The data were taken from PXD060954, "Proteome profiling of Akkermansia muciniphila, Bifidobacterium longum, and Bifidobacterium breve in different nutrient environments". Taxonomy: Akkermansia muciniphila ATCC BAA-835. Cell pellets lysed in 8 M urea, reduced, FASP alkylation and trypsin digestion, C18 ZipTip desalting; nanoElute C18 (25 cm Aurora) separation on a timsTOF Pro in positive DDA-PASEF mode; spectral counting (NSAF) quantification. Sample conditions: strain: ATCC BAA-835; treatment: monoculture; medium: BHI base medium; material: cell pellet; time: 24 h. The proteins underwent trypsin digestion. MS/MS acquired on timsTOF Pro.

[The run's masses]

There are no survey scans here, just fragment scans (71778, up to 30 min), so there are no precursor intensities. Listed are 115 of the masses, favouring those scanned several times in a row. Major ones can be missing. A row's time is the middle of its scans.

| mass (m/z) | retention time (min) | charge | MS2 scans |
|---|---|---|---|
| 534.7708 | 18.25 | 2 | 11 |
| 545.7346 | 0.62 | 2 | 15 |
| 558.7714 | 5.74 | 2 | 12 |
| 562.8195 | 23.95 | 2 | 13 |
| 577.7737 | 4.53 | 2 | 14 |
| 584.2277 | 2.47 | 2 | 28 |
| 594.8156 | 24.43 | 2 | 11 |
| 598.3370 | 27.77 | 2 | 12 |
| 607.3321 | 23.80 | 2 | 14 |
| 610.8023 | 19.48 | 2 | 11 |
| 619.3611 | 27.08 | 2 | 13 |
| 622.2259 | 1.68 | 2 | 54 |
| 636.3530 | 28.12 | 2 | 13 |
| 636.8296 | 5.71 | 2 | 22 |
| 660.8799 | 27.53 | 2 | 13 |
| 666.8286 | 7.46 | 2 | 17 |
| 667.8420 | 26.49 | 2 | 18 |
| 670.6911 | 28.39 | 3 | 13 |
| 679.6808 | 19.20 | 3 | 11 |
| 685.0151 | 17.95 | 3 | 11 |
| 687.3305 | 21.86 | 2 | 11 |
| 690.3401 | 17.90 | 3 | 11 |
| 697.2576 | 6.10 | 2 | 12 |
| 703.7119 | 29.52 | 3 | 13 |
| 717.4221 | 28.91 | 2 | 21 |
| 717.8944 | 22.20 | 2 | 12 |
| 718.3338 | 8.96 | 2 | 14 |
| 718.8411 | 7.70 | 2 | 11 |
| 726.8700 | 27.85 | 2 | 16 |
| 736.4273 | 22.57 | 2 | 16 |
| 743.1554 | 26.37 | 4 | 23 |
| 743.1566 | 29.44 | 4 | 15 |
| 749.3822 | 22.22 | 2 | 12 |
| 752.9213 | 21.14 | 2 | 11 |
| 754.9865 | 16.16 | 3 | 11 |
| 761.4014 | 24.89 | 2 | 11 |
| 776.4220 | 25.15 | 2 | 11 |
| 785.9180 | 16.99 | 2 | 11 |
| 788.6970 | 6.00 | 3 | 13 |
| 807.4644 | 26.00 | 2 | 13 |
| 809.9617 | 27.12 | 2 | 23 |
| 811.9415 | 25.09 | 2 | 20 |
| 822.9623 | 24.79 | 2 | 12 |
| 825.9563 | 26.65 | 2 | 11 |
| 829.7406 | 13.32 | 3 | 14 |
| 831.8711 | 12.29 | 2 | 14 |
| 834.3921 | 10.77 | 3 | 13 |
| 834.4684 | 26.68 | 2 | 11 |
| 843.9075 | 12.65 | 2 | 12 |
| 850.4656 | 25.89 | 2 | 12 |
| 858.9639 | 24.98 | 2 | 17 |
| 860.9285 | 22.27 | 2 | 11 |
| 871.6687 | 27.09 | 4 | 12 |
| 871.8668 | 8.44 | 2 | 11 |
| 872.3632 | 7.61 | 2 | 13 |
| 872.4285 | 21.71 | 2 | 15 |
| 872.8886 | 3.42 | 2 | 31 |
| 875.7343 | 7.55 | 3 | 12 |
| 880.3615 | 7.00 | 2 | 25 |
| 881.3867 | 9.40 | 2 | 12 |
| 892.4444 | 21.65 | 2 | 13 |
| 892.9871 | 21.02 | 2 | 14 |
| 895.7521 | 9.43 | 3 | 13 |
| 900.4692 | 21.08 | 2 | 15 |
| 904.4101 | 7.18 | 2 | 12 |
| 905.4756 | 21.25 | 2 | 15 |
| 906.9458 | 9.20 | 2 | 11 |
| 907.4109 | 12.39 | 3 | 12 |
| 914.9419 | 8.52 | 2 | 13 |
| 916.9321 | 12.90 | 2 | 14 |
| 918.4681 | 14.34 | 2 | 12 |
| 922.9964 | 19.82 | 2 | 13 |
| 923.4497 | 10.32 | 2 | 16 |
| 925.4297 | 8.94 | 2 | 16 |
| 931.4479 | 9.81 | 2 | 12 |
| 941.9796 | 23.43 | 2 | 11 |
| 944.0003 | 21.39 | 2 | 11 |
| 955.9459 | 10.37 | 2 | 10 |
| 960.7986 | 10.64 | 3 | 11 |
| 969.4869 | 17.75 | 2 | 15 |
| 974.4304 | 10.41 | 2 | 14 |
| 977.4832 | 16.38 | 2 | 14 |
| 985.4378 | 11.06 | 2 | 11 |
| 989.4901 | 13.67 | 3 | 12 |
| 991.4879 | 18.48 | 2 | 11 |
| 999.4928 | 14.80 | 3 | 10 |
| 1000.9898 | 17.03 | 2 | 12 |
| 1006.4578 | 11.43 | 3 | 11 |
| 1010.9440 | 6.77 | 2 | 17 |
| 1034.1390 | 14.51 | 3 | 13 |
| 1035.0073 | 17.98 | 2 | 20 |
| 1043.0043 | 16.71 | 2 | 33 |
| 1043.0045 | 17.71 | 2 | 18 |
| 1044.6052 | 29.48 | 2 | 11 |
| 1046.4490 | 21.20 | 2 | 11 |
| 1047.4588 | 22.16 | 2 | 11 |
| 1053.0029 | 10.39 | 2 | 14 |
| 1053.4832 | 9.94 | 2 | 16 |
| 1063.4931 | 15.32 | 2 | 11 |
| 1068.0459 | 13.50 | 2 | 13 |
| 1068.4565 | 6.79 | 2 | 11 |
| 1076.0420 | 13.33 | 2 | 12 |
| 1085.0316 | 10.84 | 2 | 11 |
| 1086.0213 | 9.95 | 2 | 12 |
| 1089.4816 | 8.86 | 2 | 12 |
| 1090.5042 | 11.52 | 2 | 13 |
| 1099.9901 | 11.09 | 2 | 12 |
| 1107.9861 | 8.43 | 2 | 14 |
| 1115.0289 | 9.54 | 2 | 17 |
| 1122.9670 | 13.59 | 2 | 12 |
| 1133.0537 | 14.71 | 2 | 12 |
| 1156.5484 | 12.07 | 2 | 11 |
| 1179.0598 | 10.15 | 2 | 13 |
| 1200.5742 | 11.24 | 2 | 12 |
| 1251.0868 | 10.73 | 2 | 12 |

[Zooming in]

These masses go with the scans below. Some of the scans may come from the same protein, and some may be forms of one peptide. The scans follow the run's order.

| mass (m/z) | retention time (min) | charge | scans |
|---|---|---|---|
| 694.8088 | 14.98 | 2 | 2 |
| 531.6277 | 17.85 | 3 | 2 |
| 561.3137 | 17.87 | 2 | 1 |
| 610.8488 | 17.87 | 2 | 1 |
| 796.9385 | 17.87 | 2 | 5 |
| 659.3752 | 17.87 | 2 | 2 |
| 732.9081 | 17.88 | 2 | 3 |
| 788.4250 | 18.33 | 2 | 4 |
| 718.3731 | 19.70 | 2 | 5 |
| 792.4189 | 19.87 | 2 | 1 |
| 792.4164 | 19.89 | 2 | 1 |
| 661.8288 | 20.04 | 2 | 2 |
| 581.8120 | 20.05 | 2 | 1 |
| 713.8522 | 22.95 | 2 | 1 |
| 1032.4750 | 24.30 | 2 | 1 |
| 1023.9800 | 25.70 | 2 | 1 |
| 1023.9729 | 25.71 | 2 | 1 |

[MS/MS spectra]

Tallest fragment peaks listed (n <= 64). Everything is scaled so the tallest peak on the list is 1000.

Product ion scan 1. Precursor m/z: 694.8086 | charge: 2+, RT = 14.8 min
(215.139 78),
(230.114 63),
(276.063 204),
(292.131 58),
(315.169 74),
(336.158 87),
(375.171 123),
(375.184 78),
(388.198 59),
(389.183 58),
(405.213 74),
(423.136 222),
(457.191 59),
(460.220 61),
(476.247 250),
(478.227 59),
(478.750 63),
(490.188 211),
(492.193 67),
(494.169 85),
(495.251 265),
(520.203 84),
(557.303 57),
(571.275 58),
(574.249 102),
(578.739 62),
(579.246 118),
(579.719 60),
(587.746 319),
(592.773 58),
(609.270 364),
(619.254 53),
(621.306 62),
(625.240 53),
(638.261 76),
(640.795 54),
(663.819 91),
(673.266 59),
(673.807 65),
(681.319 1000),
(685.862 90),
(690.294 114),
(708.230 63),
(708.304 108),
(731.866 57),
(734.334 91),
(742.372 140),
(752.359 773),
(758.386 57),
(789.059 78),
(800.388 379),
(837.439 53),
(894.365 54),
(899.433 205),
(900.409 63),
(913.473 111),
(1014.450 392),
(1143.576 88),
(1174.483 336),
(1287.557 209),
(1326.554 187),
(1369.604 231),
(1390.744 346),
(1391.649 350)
Sequence: TLC[Carbamidomethyl]DFAADYQGK
How sure: 0.99
Lower-ranked matches: -
What each peak is: y6+ (681.319) | y7+ (752.359) | y9+ (1014.450) | y10+ (1174.483) | y10++ (587.746) | y4+ (495.251) | internal C[Carbamidomethyl]DF (423.136) | y11+ (1287.557) | y8+ (899.433) | internal C[Carbamidomethyl]D (276.063) | b3+ (375.171) | b6-H2O+ (690.294) | b6+ (708.304) | internal C[Carbamidomethyl]DFA (494.169) | b2+ (215.139) | y3-NH3+ (315.169) | y10-H2O++ (578.739) | y4-NH3+ (478.227) | internal YQ (292.131) | b8+ (894.365) | b5-H2O+ (619.254)

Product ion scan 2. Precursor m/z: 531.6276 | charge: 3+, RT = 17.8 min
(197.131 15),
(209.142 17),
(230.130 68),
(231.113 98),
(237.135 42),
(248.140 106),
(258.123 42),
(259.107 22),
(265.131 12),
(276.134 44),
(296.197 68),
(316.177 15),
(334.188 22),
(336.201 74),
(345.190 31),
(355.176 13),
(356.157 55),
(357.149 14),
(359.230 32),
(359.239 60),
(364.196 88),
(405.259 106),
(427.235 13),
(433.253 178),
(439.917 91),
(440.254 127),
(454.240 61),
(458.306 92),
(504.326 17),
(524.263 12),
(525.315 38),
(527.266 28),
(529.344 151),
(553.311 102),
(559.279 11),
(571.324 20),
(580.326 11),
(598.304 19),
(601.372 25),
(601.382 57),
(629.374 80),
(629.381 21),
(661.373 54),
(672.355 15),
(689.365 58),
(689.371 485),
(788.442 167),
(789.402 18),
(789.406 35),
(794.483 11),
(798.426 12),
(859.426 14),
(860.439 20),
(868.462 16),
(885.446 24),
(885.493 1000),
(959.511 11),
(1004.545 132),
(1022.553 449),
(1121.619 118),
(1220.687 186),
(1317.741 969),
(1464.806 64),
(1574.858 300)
Sequence: QFPVVHPVC[Carbamidomethyl]AVALR
How sure: 0.99
Lower-ranked matches: -
What each peak is: y8+ (885.493) | y12+ (1317.741) | y6+ (689.371) | y9+ (1022.553) | y11+ (1220.687) | internal PVVH (433.253) | y7+ (788.442) | y5+ (529.344) | y12+++ 13C (440.254) | y10+ (1121.619) | a2+ (248.140) | b5-H2O+ (553.311) | y4+ (458.306) | y12+++ (439.917) | internal PVVHPV (629.374) | internal VVH (336.201) | internal PVV (296.197) | y13+ (1464.806) | b4-H2O+ (454.240) | y3+ (359.239) | b3-NH3+ (356.157) | b2+ (276.134) | internal VH (237.135) | b2-H2O+ (258.123) | y6++ (345.190) | internal PVC[Carbamidomethyl]AV (527.266) | b2-NH3+ (259.107) | internal VHP (334.188) | b5+ (571.324) | y8-NH3+ (868.462) | b3-H2O+ (355.176) | b10-H2O++ (559.279)

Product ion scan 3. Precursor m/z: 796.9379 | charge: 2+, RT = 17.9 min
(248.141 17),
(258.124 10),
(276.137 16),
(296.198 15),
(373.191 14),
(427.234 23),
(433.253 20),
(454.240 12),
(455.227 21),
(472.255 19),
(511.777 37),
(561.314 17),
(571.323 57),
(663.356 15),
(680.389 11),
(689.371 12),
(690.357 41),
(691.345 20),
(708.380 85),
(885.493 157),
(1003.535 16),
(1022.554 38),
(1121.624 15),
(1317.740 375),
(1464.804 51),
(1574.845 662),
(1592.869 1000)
The same neutral mass as scan 2, in a different charge state and at about the same time. Recurring here: scan 2's b2+, b5+, y6+, y8+, y9+, y10+, y12+ and y13+.
Sequence: QFPVVHPVC[Carbamidomethyl]AVALR
How sure: 0.99
Lower-ranked matches: -
What each peak is: p+ (1592.869) | y12+ (1317.740) | y8+ (885.493) | b6+ (708.380) | b5+ (571.323) | y13+ (1464.804) | y9+ (1022.554) | y9++ (511.777) | b4-NH3+ (455.227) | b6-NH3+ (691.345) | internal PVVH (433.253) | b4+ (472.255) | y10++ (561.314) | a2+ (248.141) | b2+ (276.137) | y10+ (1121.624) | internal PVV (296.198) | b3+ (373.191) | b4-H2O+ (454.240) | y6+ (689.371) | a6+ (680.389) | b2-H2O+ (258.124)

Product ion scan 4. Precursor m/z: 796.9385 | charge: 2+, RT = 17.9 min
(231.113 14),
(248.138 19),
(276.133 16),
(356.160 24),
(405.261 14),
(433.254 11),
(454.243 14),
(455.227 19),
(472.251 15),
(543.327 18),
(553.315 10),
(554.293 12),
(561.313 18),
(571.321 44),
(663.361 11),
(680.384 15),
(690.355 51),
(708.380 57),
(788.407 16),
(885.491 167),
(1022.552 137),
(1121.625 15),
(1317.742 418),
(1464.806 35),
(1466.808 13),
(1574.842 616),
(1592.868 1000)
The same precursor as scan 3 and at about the same time. Shared peaks include that scan's b5+, b6+, y8+, y9+, y10+, y10++, y12+ and y13+.
Sequence: QFPVVHPVC[Carbamidomethyl]AVALR
How sure: 0.90
Lower-ranked matches: -
What each peak is: p+ (1592.868) | y12+ (1317.742) | y8+ (885.491) | y9+ (1022.552) | b6+ (708.380) | b5+ (571.321) | y13+ (1464.806) | b3-NH3+ (356.160) | a2+ (248.138) | b4-NH3+ (455.227) | y10++ (561.313) | a5+ (543.327) | b7-NH3+ (788.407) | b2+ (276.133) | y10+ (1121.625) | b4+ (472.251) | a6+ (680.384) | b4-H2O+ (454.243) | b5-NH3+ (554.293) | internal PVVH (433.254) | b5-H2O+ (553.315)

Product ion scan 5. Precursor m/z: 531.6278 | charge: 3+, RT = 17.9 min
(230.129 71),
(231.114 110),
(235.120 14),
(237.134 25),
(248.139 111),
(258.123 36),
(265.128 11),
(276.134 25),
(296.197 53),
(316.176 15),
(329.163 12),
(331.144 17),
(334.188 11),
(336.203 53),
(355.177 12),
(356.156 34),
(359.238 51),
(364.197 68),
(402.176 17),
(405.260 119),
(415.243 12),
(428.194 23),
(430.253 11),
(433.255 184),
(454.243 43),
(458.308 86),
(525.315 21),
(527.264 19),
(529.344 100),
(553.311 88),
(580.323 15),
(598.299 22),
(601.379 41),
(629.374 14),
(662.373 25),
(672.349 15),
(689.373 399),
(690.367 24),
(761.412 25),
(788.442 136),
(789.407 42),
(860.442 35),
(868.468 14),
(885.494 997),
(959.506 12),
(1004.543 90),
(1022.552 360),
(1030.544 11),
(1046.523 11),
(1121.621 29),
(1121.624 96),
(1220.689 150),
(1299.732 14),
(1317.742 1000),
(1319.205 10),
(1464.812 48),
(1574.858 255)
The same neutral mass as scan 3, in a different charge state and at about the same time. Shared peaks include scan 3's b2+, y6+, y8+, y9+, y10+, y12+ and y13+.
Sequence: QFPVVHPVC[Carbamidomethyl]AVALR
How sure: 0.99
Lower-ranked matches: -
What each peak is: y12+ (1317.742) | y8+ (885.494) | y6+ (689.373) | y9+ (1022.552) | internal PVVH (433.255) | y11+ (1220.689) | y7+ (788.442) | a2+ (248.139) | y5+ (529.344) | y10+ (1121.624) | b5-H2O+ (553.311) | y4+ (458.308) | internal VVH (336.203) | internal PVV (296.197) | y3+ (359.238) | y13+ (1464.812) | b4-H2O+ (454.243) | b2-H2O+ (258.123) | b3-NH3+ (356.156) | b2+ (276.134) | internal VH (237.134) | b6-H2O+ (690.367) | internal PVC[Carbamidomethyl]A (428.194) | internal PVC[Carbamidomethyl]AVA (598.299) | internal PVC[Carbamidomethyl]AV (527.264) | internal C[Carbamidomethyl]AVA (402.176) | internal VC[Carbamidomethyl]A (331.144) | y6-NH3+ (672.349) | internal HP (235.120) | internal PVVHPV (629.374) | y8-NH3+ (868.468) | b3-H2O+ (355.177) | b9-H2O+ (1046.523) | internal VHP (334.188)

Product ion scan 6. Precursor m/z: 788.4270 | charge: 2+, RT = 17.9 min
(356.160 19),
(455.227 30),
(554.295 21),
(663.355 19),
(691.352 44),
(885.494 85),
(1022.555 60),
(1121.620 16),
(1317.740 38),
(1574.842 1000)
Compared with scan 2, the neutral mass is about 17.02 Da lighter. Recurring here: that scan's y8+, y9+, y10+ and y12+. Moved by the same mass: scan 2's b5+ to 554.295.
Sequence: [Gln->pyro-Glu]-QFPVVHPVC[Carbamidomethyl]AVALR
How sure: 0.90
Lower-ranked matches: -
What each peak is: y8+ (885.494) | y9+ (1022.555) | b6+ (691.352) | y12+ (1317.740) | b4+ (455.227) | b5+ (554.295) | b3+ (356.160) | a6+ (663.355) | y10+ (1121.620)

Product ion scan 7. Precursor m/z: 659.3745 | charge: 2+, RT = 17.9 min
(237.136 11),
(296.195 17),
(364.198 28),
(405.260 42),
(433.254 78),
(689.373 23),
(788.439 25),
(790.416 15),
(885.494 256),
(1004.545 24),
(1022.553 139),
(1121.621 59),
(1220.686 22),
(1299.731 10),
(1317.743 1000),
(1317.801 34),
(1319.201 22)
Against scan 2, the neutral mass is about 275.13 Da lighter. The peaks in common include scan 2's y6+, y7+, y8+, y9+, y10+ and y11+. Shifted by that mass: that scan's b5+ to 296.195 (b3+ here).
Sequence: PVVHPVC[Carbamidomethyl]AVALR
How sure: 0.99
Lower-ranked matches: -
What each peak is: p+ (1317.743) | y8+ (885.494) | y9+ (1022.553) | b4+ (433.254) | y10+ (1121.621) | a4+ (405.260) | y7+ (788.439) | y6+ (689.373) | y11+ (1220.686) | b3+ (296.195)

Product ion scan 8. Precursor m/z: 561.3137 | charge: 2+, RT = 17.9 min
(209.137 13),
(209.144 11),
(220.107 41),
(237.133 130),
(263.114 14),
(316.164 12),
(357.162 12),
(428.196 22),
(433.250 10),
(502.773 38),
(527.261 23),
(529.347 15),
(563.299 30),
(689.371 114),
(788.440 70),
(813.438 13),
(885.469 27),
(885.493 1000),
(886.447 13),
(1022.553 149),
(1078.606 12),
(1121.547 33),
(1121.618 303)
Relative to scan 7, this peptide measures about 196.12 Da lighter. The peaks in common include that scan's y6+, y7+, y8+ and y9+. Moved by the same mass: scan 7's b4+ to 237.133 (b2+ here).
Sequence: VHPVC[Carbamidomethyl]AVALR
How sure: 0.99
Lower-ranked matches: -
What each peak is: y8+ (885.493) | p+ (1121.618) | y9+ (1022.553) | b2+ (237.133) | y6+ (689.371) | y7+ (788.440) | internal PVC[Carbamidomethyl]AV (527.261) | internal PVC[Carbamidomethyl]A (428.196) | y5+ (529.347) | a2+ (209.137) | b4+ (433.250)

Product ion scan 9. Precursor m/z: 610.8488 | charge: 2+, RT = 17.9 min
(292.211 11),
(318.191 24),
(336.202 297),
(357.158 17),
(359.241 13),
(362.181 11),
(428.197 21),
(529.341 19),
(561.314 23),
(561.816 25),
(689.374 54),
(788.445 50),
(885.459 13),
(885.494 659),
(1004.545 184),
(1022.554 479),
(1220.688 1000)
Relative to scan 7, this peptide measures about 97.05 Da lighter. Shared peaks include scan 7's y6+, y7+, y8+ and y9+. Moved by the same mass: scan 7's b4+ to 336.202 (b3+ here).
Sequence: VVHPVC[Carbamidomethyl]AVALR
How sure: 0.99
Lower-ranked matches: -
What each peak is: p+ (1220.688) | y8+ (885.494) | y9+ (1022.554) | b3+ (336.202) | y6+ (689.374) | y7+ (788.445) | y10++ 13C (561.816) | b3-H2O+ (318.191) | y10++ (561.314) | internal PVC[Carbamidomethyl]A (428.197) | y5+ (529.341) | internal PVC[Carbamidomethyl] (357.158) | y3+ (359.241)

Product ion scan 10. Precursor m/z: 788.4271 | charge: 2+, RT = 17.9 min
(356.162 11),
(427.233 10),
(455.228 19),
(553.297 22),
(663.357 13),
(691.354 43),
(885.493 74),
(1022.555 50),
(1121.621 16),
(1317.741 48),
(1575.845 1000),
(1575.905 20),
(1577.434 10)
The same precursor as scan 6 and at about the same time. Shared peaks include scan 6's b3+, b4+, b6+, y8+, y9+, y10+ and y12+.
Sequence: [Gln->pyro-Glu]-QFPVVHPVC[Carbamidomethyl]AVALR
How sure: 0.90
Lower-ranked matches: -
What each peak is: p+ (1575.845) | y8+ (885.493) | y9+ (1022.555) | y12+ (1317.741) | b6+ (691.354) | b4+ (455.228) | y10+ (1121.621) | a6+ (663.357) | b3+ (356.162) | a4+ (427.233)

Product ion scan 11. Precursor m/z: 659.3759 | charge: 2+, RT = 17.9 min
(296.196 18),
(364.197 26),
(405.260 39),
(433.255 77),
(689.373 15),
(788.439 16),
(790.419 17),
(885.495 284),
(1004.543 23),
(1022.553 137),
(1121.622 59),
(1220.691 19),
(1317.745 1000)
The same precursor as scan 7 and at about the same time. The peaks in common include that scan's b3+, b4+, y6+, y7+, y8+, y9+, y10+ and y11+.
Sequence: PVVHPVC[Carbamidomethyl]AVALR
How sure: 0.99
Lower-ranked matches: -
What each peak is: p+ (1317.745) | y8+ (885.495) | y9+ (1022.553) | b4+ (433.255) | y10+ (1121.622) | a4+ (405.260) | y11+ (1220.691) | b3+ (296.196) | y7+ (788.439) | y6+ (689.373)

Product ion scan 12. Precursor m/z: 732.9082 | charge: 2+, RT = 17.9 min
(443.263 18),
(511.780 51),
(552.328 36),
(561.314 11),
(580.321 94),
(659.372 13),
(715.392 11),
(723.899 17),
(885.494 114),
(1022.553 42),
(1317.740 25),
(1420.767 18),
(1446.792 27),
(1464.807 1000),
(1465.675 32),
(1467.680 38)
Compared with scan 2, the neutral mass is about 128.06 Da lighter. Shared peaks include that scan's y8+, y9+ and y12+. Moved by the same mass: scan 2's b5+ to 443.263 (b4+ here).
Sequence: FPVVHPVC[Carbamidomethyl]AVALR
How sure: 0.90
Lower-ranked matches: -
What each peak is: p+ (1464.807) | y8+ (885.494) | b5+ (580.321) | y9++ (511.780) | y9+ (1022.553) | a5+ (552.328) | y12+ (1317.740) | b4+ (443.263) | p-H2O++ (723.899) | y12++ (659.372) | y10++ (561.314)

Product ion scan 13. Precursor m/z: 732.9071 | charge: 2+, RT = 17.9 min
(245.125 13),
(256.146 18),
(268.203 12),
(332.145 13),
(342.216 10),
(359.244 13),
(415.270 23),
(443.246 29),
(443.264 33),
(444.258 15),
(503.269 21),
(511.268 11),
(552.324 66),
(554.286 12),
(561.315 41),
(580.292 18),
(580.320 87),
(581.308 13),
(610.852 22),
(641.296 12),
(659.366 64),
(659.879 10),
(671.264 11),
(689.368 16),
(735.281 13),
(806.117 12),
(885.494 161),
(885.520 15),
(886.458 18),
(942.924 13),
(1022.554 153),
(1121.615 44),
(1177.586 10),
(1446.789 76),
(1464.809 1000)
Same precursor as scan 12 and at about the same time. Recurring here: that scan's b4+, b5+, y8+, y9+, y10++ and y12++.
Sequence: FPVVHPVC[Carbamidomethyl]AVALR
How sure: 0.99
Lower-ranked matches: -
What each peak is: p+ (1464.809) | y8+ (885.494) | y9+ (1022.554) | b5+ (580.320) | a5+ (552.324) | y12++ (659.366) | y10+ (1121.615) | y10++ (561.315) | b4+ (443.264) | y8++ (443.246) | a4+ (415.270) | y11++ (610.852) | y9-NH3++ (503.269) | y6+ (689.368) | b2+ (245.125) | y3+ (359.244) | y3-NH3+ (342.216)

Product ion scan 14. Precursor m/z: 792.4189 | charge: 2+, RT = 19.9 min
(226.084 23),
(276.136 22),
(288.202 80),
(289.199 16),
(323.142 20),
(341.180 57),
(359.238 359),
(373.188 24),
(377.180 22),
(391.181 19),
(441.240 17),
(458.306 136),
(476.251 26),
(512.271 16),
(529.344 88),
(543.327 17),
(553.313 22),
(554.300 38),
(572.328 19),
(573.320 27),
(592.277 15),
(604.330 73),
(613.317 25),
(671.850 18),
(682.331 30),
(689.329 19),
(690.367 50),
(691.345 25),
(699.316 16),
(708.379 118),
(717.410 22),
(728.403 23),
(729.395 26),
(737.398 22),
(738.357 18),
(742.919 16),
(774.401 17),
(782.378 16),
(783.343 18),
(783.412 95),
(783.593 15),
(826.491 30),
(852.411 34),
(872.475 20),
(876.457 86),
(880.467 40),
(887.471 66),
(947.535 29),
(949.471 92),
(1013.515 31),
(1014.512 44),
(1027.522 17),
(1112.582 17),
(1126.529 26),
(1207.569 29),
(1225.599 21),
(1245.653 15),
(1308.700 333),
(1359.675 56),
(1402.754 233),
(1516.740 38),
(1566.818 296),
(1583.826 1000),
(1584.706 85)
Compared with scan 2, the neutral mass is about 9.04 Da lighter. Recurring here: scan 2's b2+, y3+, y4+ and y5+. Moved by the same mass: scan 2's y8+ to 876.457, y9+ to 1013.515, y10+ to 1112.582, y12+ to 1308.700.
Sequence: QFPVVHPVC[Trioxidation]AVALR
How sure: 0.90
Lower-ranked matches: -
What each peak is: p+ (1583.826) | y3+ (359.238) | y12+ (1308.700) | y4+ (458.306) | b6+ (708.379) | p-H2O++ (783.412) | y5+ (529.344) | y8+ (876.457) | y2+ (288.202) | b8-NH3+ (887.471) | b6-H2O+ (690.367) | b5-NH3+ (554.300) | y9+ (1013.515) | b10+ (1126.529) | b3+ (373.188) | b5-H2O+ (553.313) | b2+ (276.136) | b11+ (1225.599) | y10+ (1112.582)

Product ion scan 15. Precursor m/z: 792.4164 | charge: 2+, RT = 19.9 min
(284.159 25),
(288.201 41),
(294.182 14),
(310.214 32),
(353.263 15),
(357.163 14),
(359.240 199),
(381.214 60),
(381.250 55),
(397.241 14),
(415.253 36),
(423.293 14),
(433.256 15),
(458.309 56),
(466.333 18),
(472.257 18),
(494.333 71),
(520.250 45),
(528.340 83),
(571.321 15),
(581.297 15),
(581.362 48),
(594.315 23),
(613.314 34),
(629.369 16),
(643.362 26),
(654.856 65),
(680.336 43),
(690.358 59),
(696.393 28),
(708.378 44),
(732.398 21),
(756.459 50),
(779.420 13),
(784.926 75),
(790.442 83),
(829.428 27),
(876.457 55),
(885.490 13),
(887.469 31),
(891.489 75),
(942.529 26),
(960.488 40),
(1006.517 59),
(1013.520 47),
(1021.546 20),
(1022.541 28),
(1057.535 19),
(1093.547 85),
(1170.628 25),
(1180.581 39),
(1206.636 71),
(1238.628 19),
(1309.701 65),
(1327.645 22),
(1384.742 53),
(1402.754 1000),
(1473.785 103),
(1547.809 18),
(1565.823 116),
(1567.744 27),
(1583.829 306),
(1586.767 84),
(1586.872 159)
Same precursor as scan 14 and at about the same time. Recurring here: scan 14's b6+, y2+, y3+, y4+, y8+ and y9+.
Sequence: QFPVVHPVC[Trioxidation]AVALR
How sure: 0.90
Lower-ranked matches: -
What each peak is: p+ (1583.829) | y3+ (359.240) | y12++ (654.856) | y4+ (458.309) | y8+ (876.457) | y9+ (1013.520) | b6+ (708.378) | y6+ (680.336) | y2+ (288.201) | b11++ (613.314) | b8-NH3+ (887.469) | b4+ (472.257) | b5+ (571.321) | y7+ (779.420)

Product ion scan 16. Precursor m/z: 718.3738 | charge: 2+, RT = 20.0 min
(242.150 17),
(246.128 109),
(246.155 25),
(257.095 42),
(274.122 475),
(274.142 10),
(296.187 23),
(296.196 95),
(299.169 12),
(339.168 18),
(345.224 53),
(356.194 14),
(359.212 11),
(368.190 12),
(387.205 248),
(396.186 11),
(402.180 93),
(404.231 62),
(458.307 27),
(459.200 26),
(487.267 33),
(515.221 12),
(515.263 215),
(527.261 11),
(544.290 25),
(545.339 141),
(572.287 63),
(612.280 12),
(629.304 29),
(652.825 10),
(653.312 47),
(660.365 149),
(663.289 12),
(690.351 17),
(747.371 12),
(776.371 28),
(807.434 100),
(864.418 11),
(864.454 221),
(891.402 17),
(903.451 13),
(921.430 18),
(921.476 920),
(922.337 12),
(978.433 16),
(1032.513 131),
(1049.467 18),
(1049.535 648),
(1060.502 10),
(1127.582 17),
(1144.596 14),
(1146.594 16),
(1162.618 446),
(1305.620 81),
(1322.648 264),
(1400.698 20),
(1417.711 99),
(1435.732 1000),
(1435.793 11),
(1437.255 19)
Sequence: LC[Carbamidomethyl]IQGGFDSLVAR
How sure: 0.99
Lower-ranked matches: -
What each peak is: p+ (1435.732) | y9+ (921.476) | y10+ (1049.535) | b2+ (274.122) | y11+ (1162.618) | y12+ (1322.648) | b3+ (387.205) | y8+ (864.454) | b4+ (515.263) | y6+ (660.365) | y5+ (545.339) | y10-NH3+ (1032.513) | a2+ (246.128) | y7+ (807.434) | internal C[Carbamidomethyl]IQ (402.180) | y12-NH3+ (1305.620) | b5+ (572.287) | y3+ (345.224) | y12-NH3++ (653.312) | a4+ (487.267) | b6+ (629.304) | b7+ (776.371) | y4+ (458.307) | internal C[Carbamidomethyl]IQG (459.200) | y2+ (246.155) | a5+ (544.290) | b8+ (891.402) | internal IQ (242.150) | b9+ (978.433) | internal IQGG (356.194) | b6-NH3+ (612.280) | internal IQG (299.169) | a3+ (359.212) | y12-H2O++ (652.825)

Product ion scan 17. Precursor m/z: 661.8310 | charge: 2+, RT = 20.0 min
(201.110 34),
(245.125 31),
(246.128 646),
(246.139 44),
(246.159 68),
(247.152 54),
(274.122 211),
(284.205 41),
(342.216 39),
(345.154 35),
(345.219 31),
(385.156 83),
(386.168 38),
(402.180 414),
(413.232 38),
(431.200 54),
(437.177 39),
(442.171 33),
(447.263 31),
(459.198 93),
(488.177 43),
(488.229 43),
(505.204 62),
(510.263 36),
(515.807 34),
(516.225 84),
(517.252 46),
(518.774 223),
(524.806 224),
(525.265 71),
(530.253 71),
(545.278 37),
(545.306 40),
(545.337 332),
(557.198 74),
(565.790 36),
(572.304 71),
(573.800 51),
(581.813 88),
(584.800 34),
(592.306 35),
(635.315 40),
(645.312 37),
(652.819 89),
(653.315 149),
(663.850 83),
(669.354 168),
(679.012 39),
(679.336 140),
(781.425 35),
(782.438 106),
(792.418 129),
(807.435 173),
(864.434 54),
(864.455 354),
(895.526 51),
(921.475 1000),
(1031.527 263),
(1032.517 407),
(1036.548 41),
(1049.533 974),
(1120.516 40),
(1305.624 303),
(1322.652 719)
Against scan 16, the neutral mass is about 113.09 Da lighter. The peaks in common include that scan's y2+, y3+, y5+, y7+, y8+, y9+ and y10+. Shifted by that mass: scan 16's b3+ to 274.122 (b2+ here), b4+ to 402.180 (b3+ here), b5+ to 459.198 (b4+ here), b6+ to 516.225 (b5+ here).
Sequence: C[Carbamidomethyl]IQGGFDSLVAR
How sure: 0.99
Lower-ranked matches: -
What each peak is: y9+ (921.475) | y10+ (1049.533) | p+ (1322.652) | a2+ (246.128) | b3+ (402.180) | y10-NH3+ (1032.517) | y8+ (864.455) | y5+ (545.337) | y10-H2O+ (1031.527) | b2+ (274.122) | y7+ (807.435) | p-NH3++ (653.315) | b4+ (459.198) | p-H2O++ (652.819) | y11++ (581.813) | b5+ (516.225) | b3-NH3+ (385.156) | y10++ (525.265) | y2+ (246.159) | a5+ (488.229) | b4-NH3+ (442.171) | y3+ (345.219)

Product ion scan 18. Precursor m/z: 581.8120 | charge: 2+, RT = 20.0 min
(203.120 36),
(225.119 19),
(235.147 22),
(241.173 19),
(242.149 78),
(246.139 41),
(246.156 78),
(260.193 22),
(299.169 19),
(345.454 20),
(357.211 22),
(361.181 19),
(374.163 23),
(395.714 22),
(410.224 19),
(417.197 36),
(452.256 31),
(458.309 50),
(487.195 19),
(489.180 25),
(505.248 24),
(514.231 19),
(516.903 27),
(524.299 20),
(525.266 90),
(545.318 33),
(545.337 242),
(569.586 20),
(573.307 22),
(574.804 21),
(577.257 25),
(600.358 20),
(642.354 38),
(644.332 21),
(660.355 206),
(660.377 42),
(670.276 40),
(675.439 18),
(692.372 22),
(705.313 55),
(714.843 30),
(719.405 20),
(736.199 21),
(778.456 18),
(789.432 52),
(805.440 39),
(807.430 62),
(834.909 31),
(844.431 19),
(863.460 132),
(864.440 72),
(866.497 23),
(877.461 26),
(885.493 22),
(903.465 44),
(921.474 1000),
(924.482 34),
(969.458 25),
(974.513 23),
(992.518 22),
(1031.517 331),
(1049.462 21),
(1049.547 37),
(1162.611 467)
Relative to scan 17, this peptide measures about 160.04 Da lighter. The peaks in common include scan 17's y2+, y5+, y7+, y8+, y9+, y10+ and y10++. Shifted by that mass: scan 17's b3+ to 242.149 (b2+ here).
Sequence: IQGGFDSLVAR
How sure: 0.99
Lower-ranked matches: -
What each peak is: y9+ (921.474) | p+ (1162.611) | y10-H2O+ (1031.517) | y5+ (545.337) | y10++ (525.266) | b2+ (242.149) | y2+ (246.156) | y8+ (864.440) | y7+ (807.430) | b7+ (705.313) | y7-H2O+ (789.432) | y4+ (458.309) | y9-H2O+ (903.465) | y6+ (660.377) | y6-H2O+ (642.354) | y10+ (1049.547) | y7-NH3++ (395.714) | p-NH3++ (573.307) | b2-NH3+ (225.119) | b3+ (299.169)

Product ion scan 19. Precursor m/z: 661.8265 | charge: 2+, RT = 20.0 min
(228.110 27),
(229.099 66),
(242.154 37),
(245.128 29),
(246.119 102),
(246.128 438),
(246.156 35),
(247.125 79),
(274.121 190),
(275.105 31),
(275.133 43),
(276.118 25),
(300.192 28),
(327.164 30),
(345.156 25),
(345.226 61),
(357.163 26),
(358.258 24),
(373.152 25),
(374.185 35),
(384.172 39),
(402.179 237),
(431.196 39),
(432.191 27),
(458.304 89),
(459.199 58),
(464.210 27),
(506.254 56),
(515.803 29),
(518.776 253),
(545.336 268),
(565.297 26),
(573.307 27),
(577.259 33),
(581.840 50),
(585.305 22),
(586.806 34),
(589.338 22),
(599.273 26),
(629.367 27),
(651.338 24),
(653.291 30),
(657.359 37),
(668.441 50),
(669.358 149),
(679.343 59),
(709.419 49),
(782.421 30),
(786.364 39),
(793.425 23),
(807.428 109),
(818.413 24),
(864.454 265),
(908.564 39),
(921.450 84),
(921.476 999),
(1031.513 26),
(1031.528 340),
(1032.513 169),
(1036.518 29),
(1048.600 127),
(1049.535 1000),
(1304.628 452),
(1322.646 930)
The same precursor as scan 17 and at about the same time. Shared peaks include that scan's b4+, y2+, y3+, y5+, y7+, y8+, y9+ and y10+.
Sequence: C[Carbamidomethyl]IQGGFDSLVAR
How sure: 0.99
Lower-ranked matches: -
What each peak is: y10+ (1049.535) | y9+ (921.476) | p+ (1322.646) | a2+ (246.128) | y10-H2O+ (1031.528) | y5+ (545.336) | y8+ (864.454) | b3+ (402.179) | b2+ (274.121) | y10-NH3+ (1032.513) | y7+ (807.428) | y4+ (458.304) | y3+ (345.226) | b4+ (459.199) | b3-H2O+ (384.172) | y2+ (246.156) | a3+ (374.185) | internal SLV (300.192) | y11-NH3++ (573.307)

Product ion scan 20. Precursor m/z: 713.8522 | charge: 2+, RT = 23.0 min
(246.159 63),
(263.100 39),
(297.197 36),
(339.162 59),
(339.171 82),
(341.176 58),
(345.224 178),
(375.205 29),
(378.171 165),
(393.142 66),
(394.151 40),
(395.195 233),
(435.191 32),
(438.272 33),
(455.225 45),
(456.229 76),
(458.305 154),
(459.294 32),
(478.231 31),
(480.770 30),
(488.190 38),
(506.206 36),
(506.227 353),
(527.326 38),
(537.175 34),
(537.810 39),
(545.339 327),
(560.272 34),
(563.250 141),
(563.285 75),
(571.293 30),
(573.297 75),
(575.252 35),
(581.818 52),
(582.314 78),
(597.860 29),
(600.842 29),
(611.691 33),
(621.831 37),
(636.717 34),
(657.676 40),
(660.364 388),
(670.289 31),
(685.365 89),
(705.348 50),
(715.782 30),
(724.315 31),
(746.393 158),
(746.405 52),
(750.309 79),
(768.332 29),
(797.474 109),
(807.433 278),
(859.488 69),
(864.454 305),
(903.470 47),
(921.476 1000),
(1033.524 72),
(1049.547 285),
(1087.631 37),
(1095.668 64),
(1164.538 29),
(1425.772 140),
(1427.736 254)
Compared with scan 16, this peptide measures about 9.04 Da lighter. Recurring here: scan 16's y3+, y4+, y5+, y6+, y7+, y8+, y9+ and y10+. Shifted by that mass: that scan's b3+ to 378.171, b4+ to 506.227, b5+ to 563.250.
Sequence: LC[Trioxidation]IQGGFDSLVAR
How sure: 0.85
Lower-ranked matches: anything else - 0.15
What each peak is: y9+ (921.476) | y6+ (660.364) | b4+ (506.227) | y5+ (545.339) | y8+ (864.454) | y10+ (1049.547) | y7+ (807.433) | y3+ (345.224) | b3+ (378.171) | y4+ (458.305) | b5+ (563.250) | b7-NH3+ (750.309) | y11-NH3++ (573.297) | internal C[Trioxidation]IQ (393.142) | y2+ (246.159) | y11++ (581.818) | p-NH3++ (705.348) | y9-H2O+ (903.470) | internal FD (263.100) | y5-H2O+ (527.326) | a4+ (478.231) | b11-NH3+ (1164.538)

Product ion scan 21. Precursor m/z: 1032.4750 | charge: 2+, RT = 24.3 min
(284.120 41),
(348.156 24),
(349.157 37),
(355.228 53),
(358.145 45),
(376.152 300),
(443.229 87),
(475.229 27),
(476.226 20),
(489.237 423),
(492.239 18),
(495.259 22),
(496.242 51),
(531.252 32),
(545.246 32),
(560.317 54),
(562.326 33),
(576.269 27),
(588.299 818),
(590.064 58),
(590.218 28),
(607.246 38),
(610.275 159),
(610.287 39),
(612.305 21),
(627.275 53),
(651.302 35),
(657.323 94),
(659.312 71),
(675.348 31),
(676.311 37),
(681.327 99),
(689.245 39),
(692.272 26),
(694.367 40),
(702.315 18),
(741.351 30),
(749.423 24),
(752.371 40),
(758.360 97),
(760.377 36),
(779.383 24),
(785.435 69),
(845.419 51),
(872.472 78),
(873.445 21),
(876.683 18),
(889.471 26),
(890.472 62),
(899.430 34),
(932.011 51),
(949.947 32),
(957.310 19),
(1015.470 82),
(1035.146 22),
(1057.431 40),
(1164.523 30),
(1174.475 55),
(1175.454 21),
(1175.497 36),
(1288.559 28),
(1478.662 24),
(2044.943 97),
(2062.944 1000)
Sequence: M[Oxidation]DILVSTLC[Carbamidomethyl]DFAADYQGK via the M+1 peak
How sure: 0.99
Lower-ranked matches: -
What each peak is: p+ (2062.944) | b5+ (588.299) | b4+ (489.237) | b3+ (376.152) | y6+ (681.327) | b7-H2O+ (758.360) | b6-H2O+ (657.323) | b8+ 13C (890.472) | y10+ (1174.475) | a5+ (560.317) | b3-H2O+ (358.145) | y7+ (752.371) | y5+ (610.287) | y8+ (899.430) | y17-NH3++ (949.947) | b6+ (675.348) | b10+ (1164.523) | b8+ (889.471) | a3+ (348.156) | y4+ (495.259)

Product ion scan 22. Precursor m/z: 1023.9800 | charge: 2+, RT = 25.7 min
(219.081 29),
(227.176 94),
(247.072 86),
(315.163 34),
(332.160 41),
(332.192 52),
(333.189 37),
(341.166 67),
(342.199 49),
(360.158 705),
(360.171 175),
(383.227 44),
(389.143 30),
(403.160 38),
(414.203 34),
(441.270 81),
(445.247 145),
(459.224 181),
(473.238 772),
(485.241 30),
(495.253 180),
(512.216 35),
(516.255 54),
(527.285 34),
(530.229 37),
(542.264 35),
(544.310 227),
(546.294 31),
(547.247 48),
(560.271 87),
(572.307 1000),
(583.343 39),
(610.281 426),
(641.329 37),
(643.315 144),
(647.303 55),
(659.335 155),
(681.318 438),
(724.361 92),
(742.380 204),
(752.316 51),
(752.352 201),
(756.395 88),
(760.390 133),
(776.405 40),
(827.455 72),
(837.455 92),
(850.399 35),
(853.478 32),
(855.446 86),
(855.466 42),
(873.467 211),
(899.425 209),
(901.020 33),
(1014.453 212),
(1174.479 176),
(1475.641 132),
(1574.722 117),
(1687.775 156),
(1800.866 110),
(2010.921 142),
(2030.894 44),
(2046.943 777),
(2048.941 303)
Compared with scan 1, the neutral mass is about 658.34 Da heavier. Recurring here: that scan's y4+, y6+, y7+, y8+, y9+ and y10+. Shifted by that mass: scan 1's b2+ to 873.467 (b8+ here).
Sequence: MDILVSTLC[Carbamidomethyl]DFAADYQGK
How sure: 0.99
Lower-ranked matches: -
What each peak is: b5+ (572.307) | p+ (2046.943) | b4+ (473.238) | b3+ (360.158) | y6+ (681.318) | y5+ (610.281) | a5+ (544.310) | y9+ (1014.453) | b8+ (873.467) | y8+ (899.425) | b7-H2O+ (742.380) | y7+ (752.352) | y4+ (495.253) | y10+ (1174.479) | y15+ (1687.775) | b6+ (659.335) | a4+ (445.247) | b7+ (760.390) | y13+ (1475.641) | y14+ (1574.722) | y16+ (1800.866) | internal IL (227.176) | b2+ (247.072) | internal DILV (441.270) | y3+ (332.192) | internal DIL (342.199) | b8-H2O+ (855.466) | a3+ (332.160) | b6-H2O+ (641.329) | y3-NH3+ (315.163) | a2+ (219.081)

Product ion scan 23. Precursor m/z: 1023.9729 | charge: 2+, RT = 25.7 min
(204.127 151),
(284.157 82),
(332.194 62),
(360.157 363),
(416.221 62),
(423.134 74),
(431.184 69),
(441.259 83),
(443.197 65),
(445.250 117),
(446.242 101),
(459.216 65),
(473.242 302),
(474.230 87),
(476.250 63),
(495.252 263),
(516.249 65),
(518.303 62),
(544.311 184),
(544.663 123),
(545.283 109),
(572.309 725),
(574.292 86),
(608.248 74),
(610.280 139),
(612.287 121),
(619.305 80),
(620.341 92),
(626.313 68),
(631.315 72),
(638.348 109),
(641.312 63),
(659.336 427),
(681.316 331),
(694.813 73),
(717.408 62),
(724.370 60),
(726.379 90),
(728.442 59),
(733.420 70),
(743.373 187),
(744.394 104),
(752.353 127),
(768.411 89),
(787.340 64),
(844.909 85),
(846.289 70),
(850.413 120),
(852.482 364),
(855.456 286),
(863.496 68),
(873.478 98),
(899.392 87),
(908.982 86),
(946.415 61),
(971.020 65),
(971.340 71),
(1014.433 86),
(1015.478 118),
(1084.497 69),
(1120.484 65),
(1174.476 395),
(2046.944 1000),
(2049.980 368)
Same precursor as scan 22 and at about the same time. Recurring here: scan 22's b8+, y3+, y4+, y5+, y6+, y7+, y9+ and y10+.
Sequence: MDILVSTLC[Carbamidomethyl]DFAADYQGK
How sure: 0.99
Lower-ranked matches: -
What each peak is: p+ (2046.944) | b5+ (572.309) | b6+ (659.336) | y10+ (1174.476) | b3+ (360.157) | y6+ (681.316) | b4+ (473.242) | b8-H2O+ (855.456) | y4+ (495.252) | a5+ (544.311) | y5+ (610.280) | y7+ (752.353) | b8+ (873.478) | y9+ (1014.433) | internal C[Carbamidomethyl]DF (423.134) | y12++ (694.813) | y3+ (332.194)

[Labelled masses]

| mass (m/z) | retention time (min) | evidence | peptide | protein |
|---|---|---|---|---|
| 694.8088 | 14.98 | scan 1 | TLC[Carbamidomethyl]DFAADYQGK | Uncharacterized protein (B2UMZ5) |
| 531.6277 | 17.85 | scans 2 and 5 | QFPVVHPVC[Carbamidomethyl]AVALR | Uncharacterized protein (B2UMZ5) |
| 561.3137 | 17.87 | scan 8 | VHPVC[Carbamidomethyl]AVALR | Uncharacterized protein (B2UMZ5) |
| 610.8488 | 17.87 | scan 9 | VVHPVC[Carbamidomethyl]AVALR | Uncharacterized protein (B2UMZ5) |
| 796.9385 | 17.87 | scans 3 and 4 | QFPVVHPVC[Carbamidomethyl]AVALR | Uncharacterized protein (B2UMZ5) |
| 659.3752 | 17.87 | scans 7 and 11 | PVVHPVC[Carbamidomethyl]AVALR | Uncharacterized protein (B2UMZ5) |
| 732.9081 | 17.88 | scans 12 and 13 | FPVVHPVC[Carbamidomethyl]AVALR | Uncharacterized protein (B2UMZ5) |
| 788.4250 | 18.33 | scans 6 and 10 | [Gln->pyro-Glu]-QFPVVHPVC[Carbamidomethyl]AVALR | Uncharacterized protein (B2UMZ5) |
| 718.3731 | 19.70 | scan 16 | LC[Carbamidomethyl]IQGGFDSLVAR | Uncharacterized protein (B2UMZ5) |
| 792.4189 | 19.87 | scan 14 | QFPVVHPVC[Trioxidation]AVALR | Uncharacterized protein (B2UMZ5) |
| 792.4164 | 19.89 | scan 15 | QFPVVHPVC[Trioxidation]AVALR | Uncharacterized protein (B2UMZ5) |
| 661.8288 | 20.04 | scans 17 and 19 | C[Carbamidomethyl]IQGGFDSLVAR | Uncharacterized protein (B2UMZ5) |
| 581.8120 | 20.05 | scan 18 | IQGGFDSLVAR | Uncharacterized protein (B2UMZ5) |
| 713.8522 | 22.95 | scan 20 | LC[Trioxidation]IQGGFDSLVAR | Uncharacterized protein (B2UMZ5) |
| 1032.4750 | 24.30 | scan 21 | M[Oxidation]DILVSTLC[Carbamidomethyl]DFAADYQGK via the M+1 peak | Uncharacterized protein (B2UMZ5) |
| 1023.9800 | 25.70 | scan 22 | MDILVSTLC[Carbamidomethyl]DFAADYQGK | Uncharacterized protein (B2UMZ5) |
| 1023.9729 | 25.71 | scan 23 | MDILVSTLC[Carbamidomethyl]DFAADYQGK | Uncharacterized protein (B2UMZ5) |

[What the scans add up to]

- Scans 1, 2, 3, 4, 5, 6, 7, 8, 9, 10, 11, 12, 13, 14, 15, 16, 17, 18, 19, 20, 21, 22 and 23: 10 peptides of Uncharacterized protein (Amuc_0362, B2UMZ5). These scans cover residues 1-45 of its 140 residues.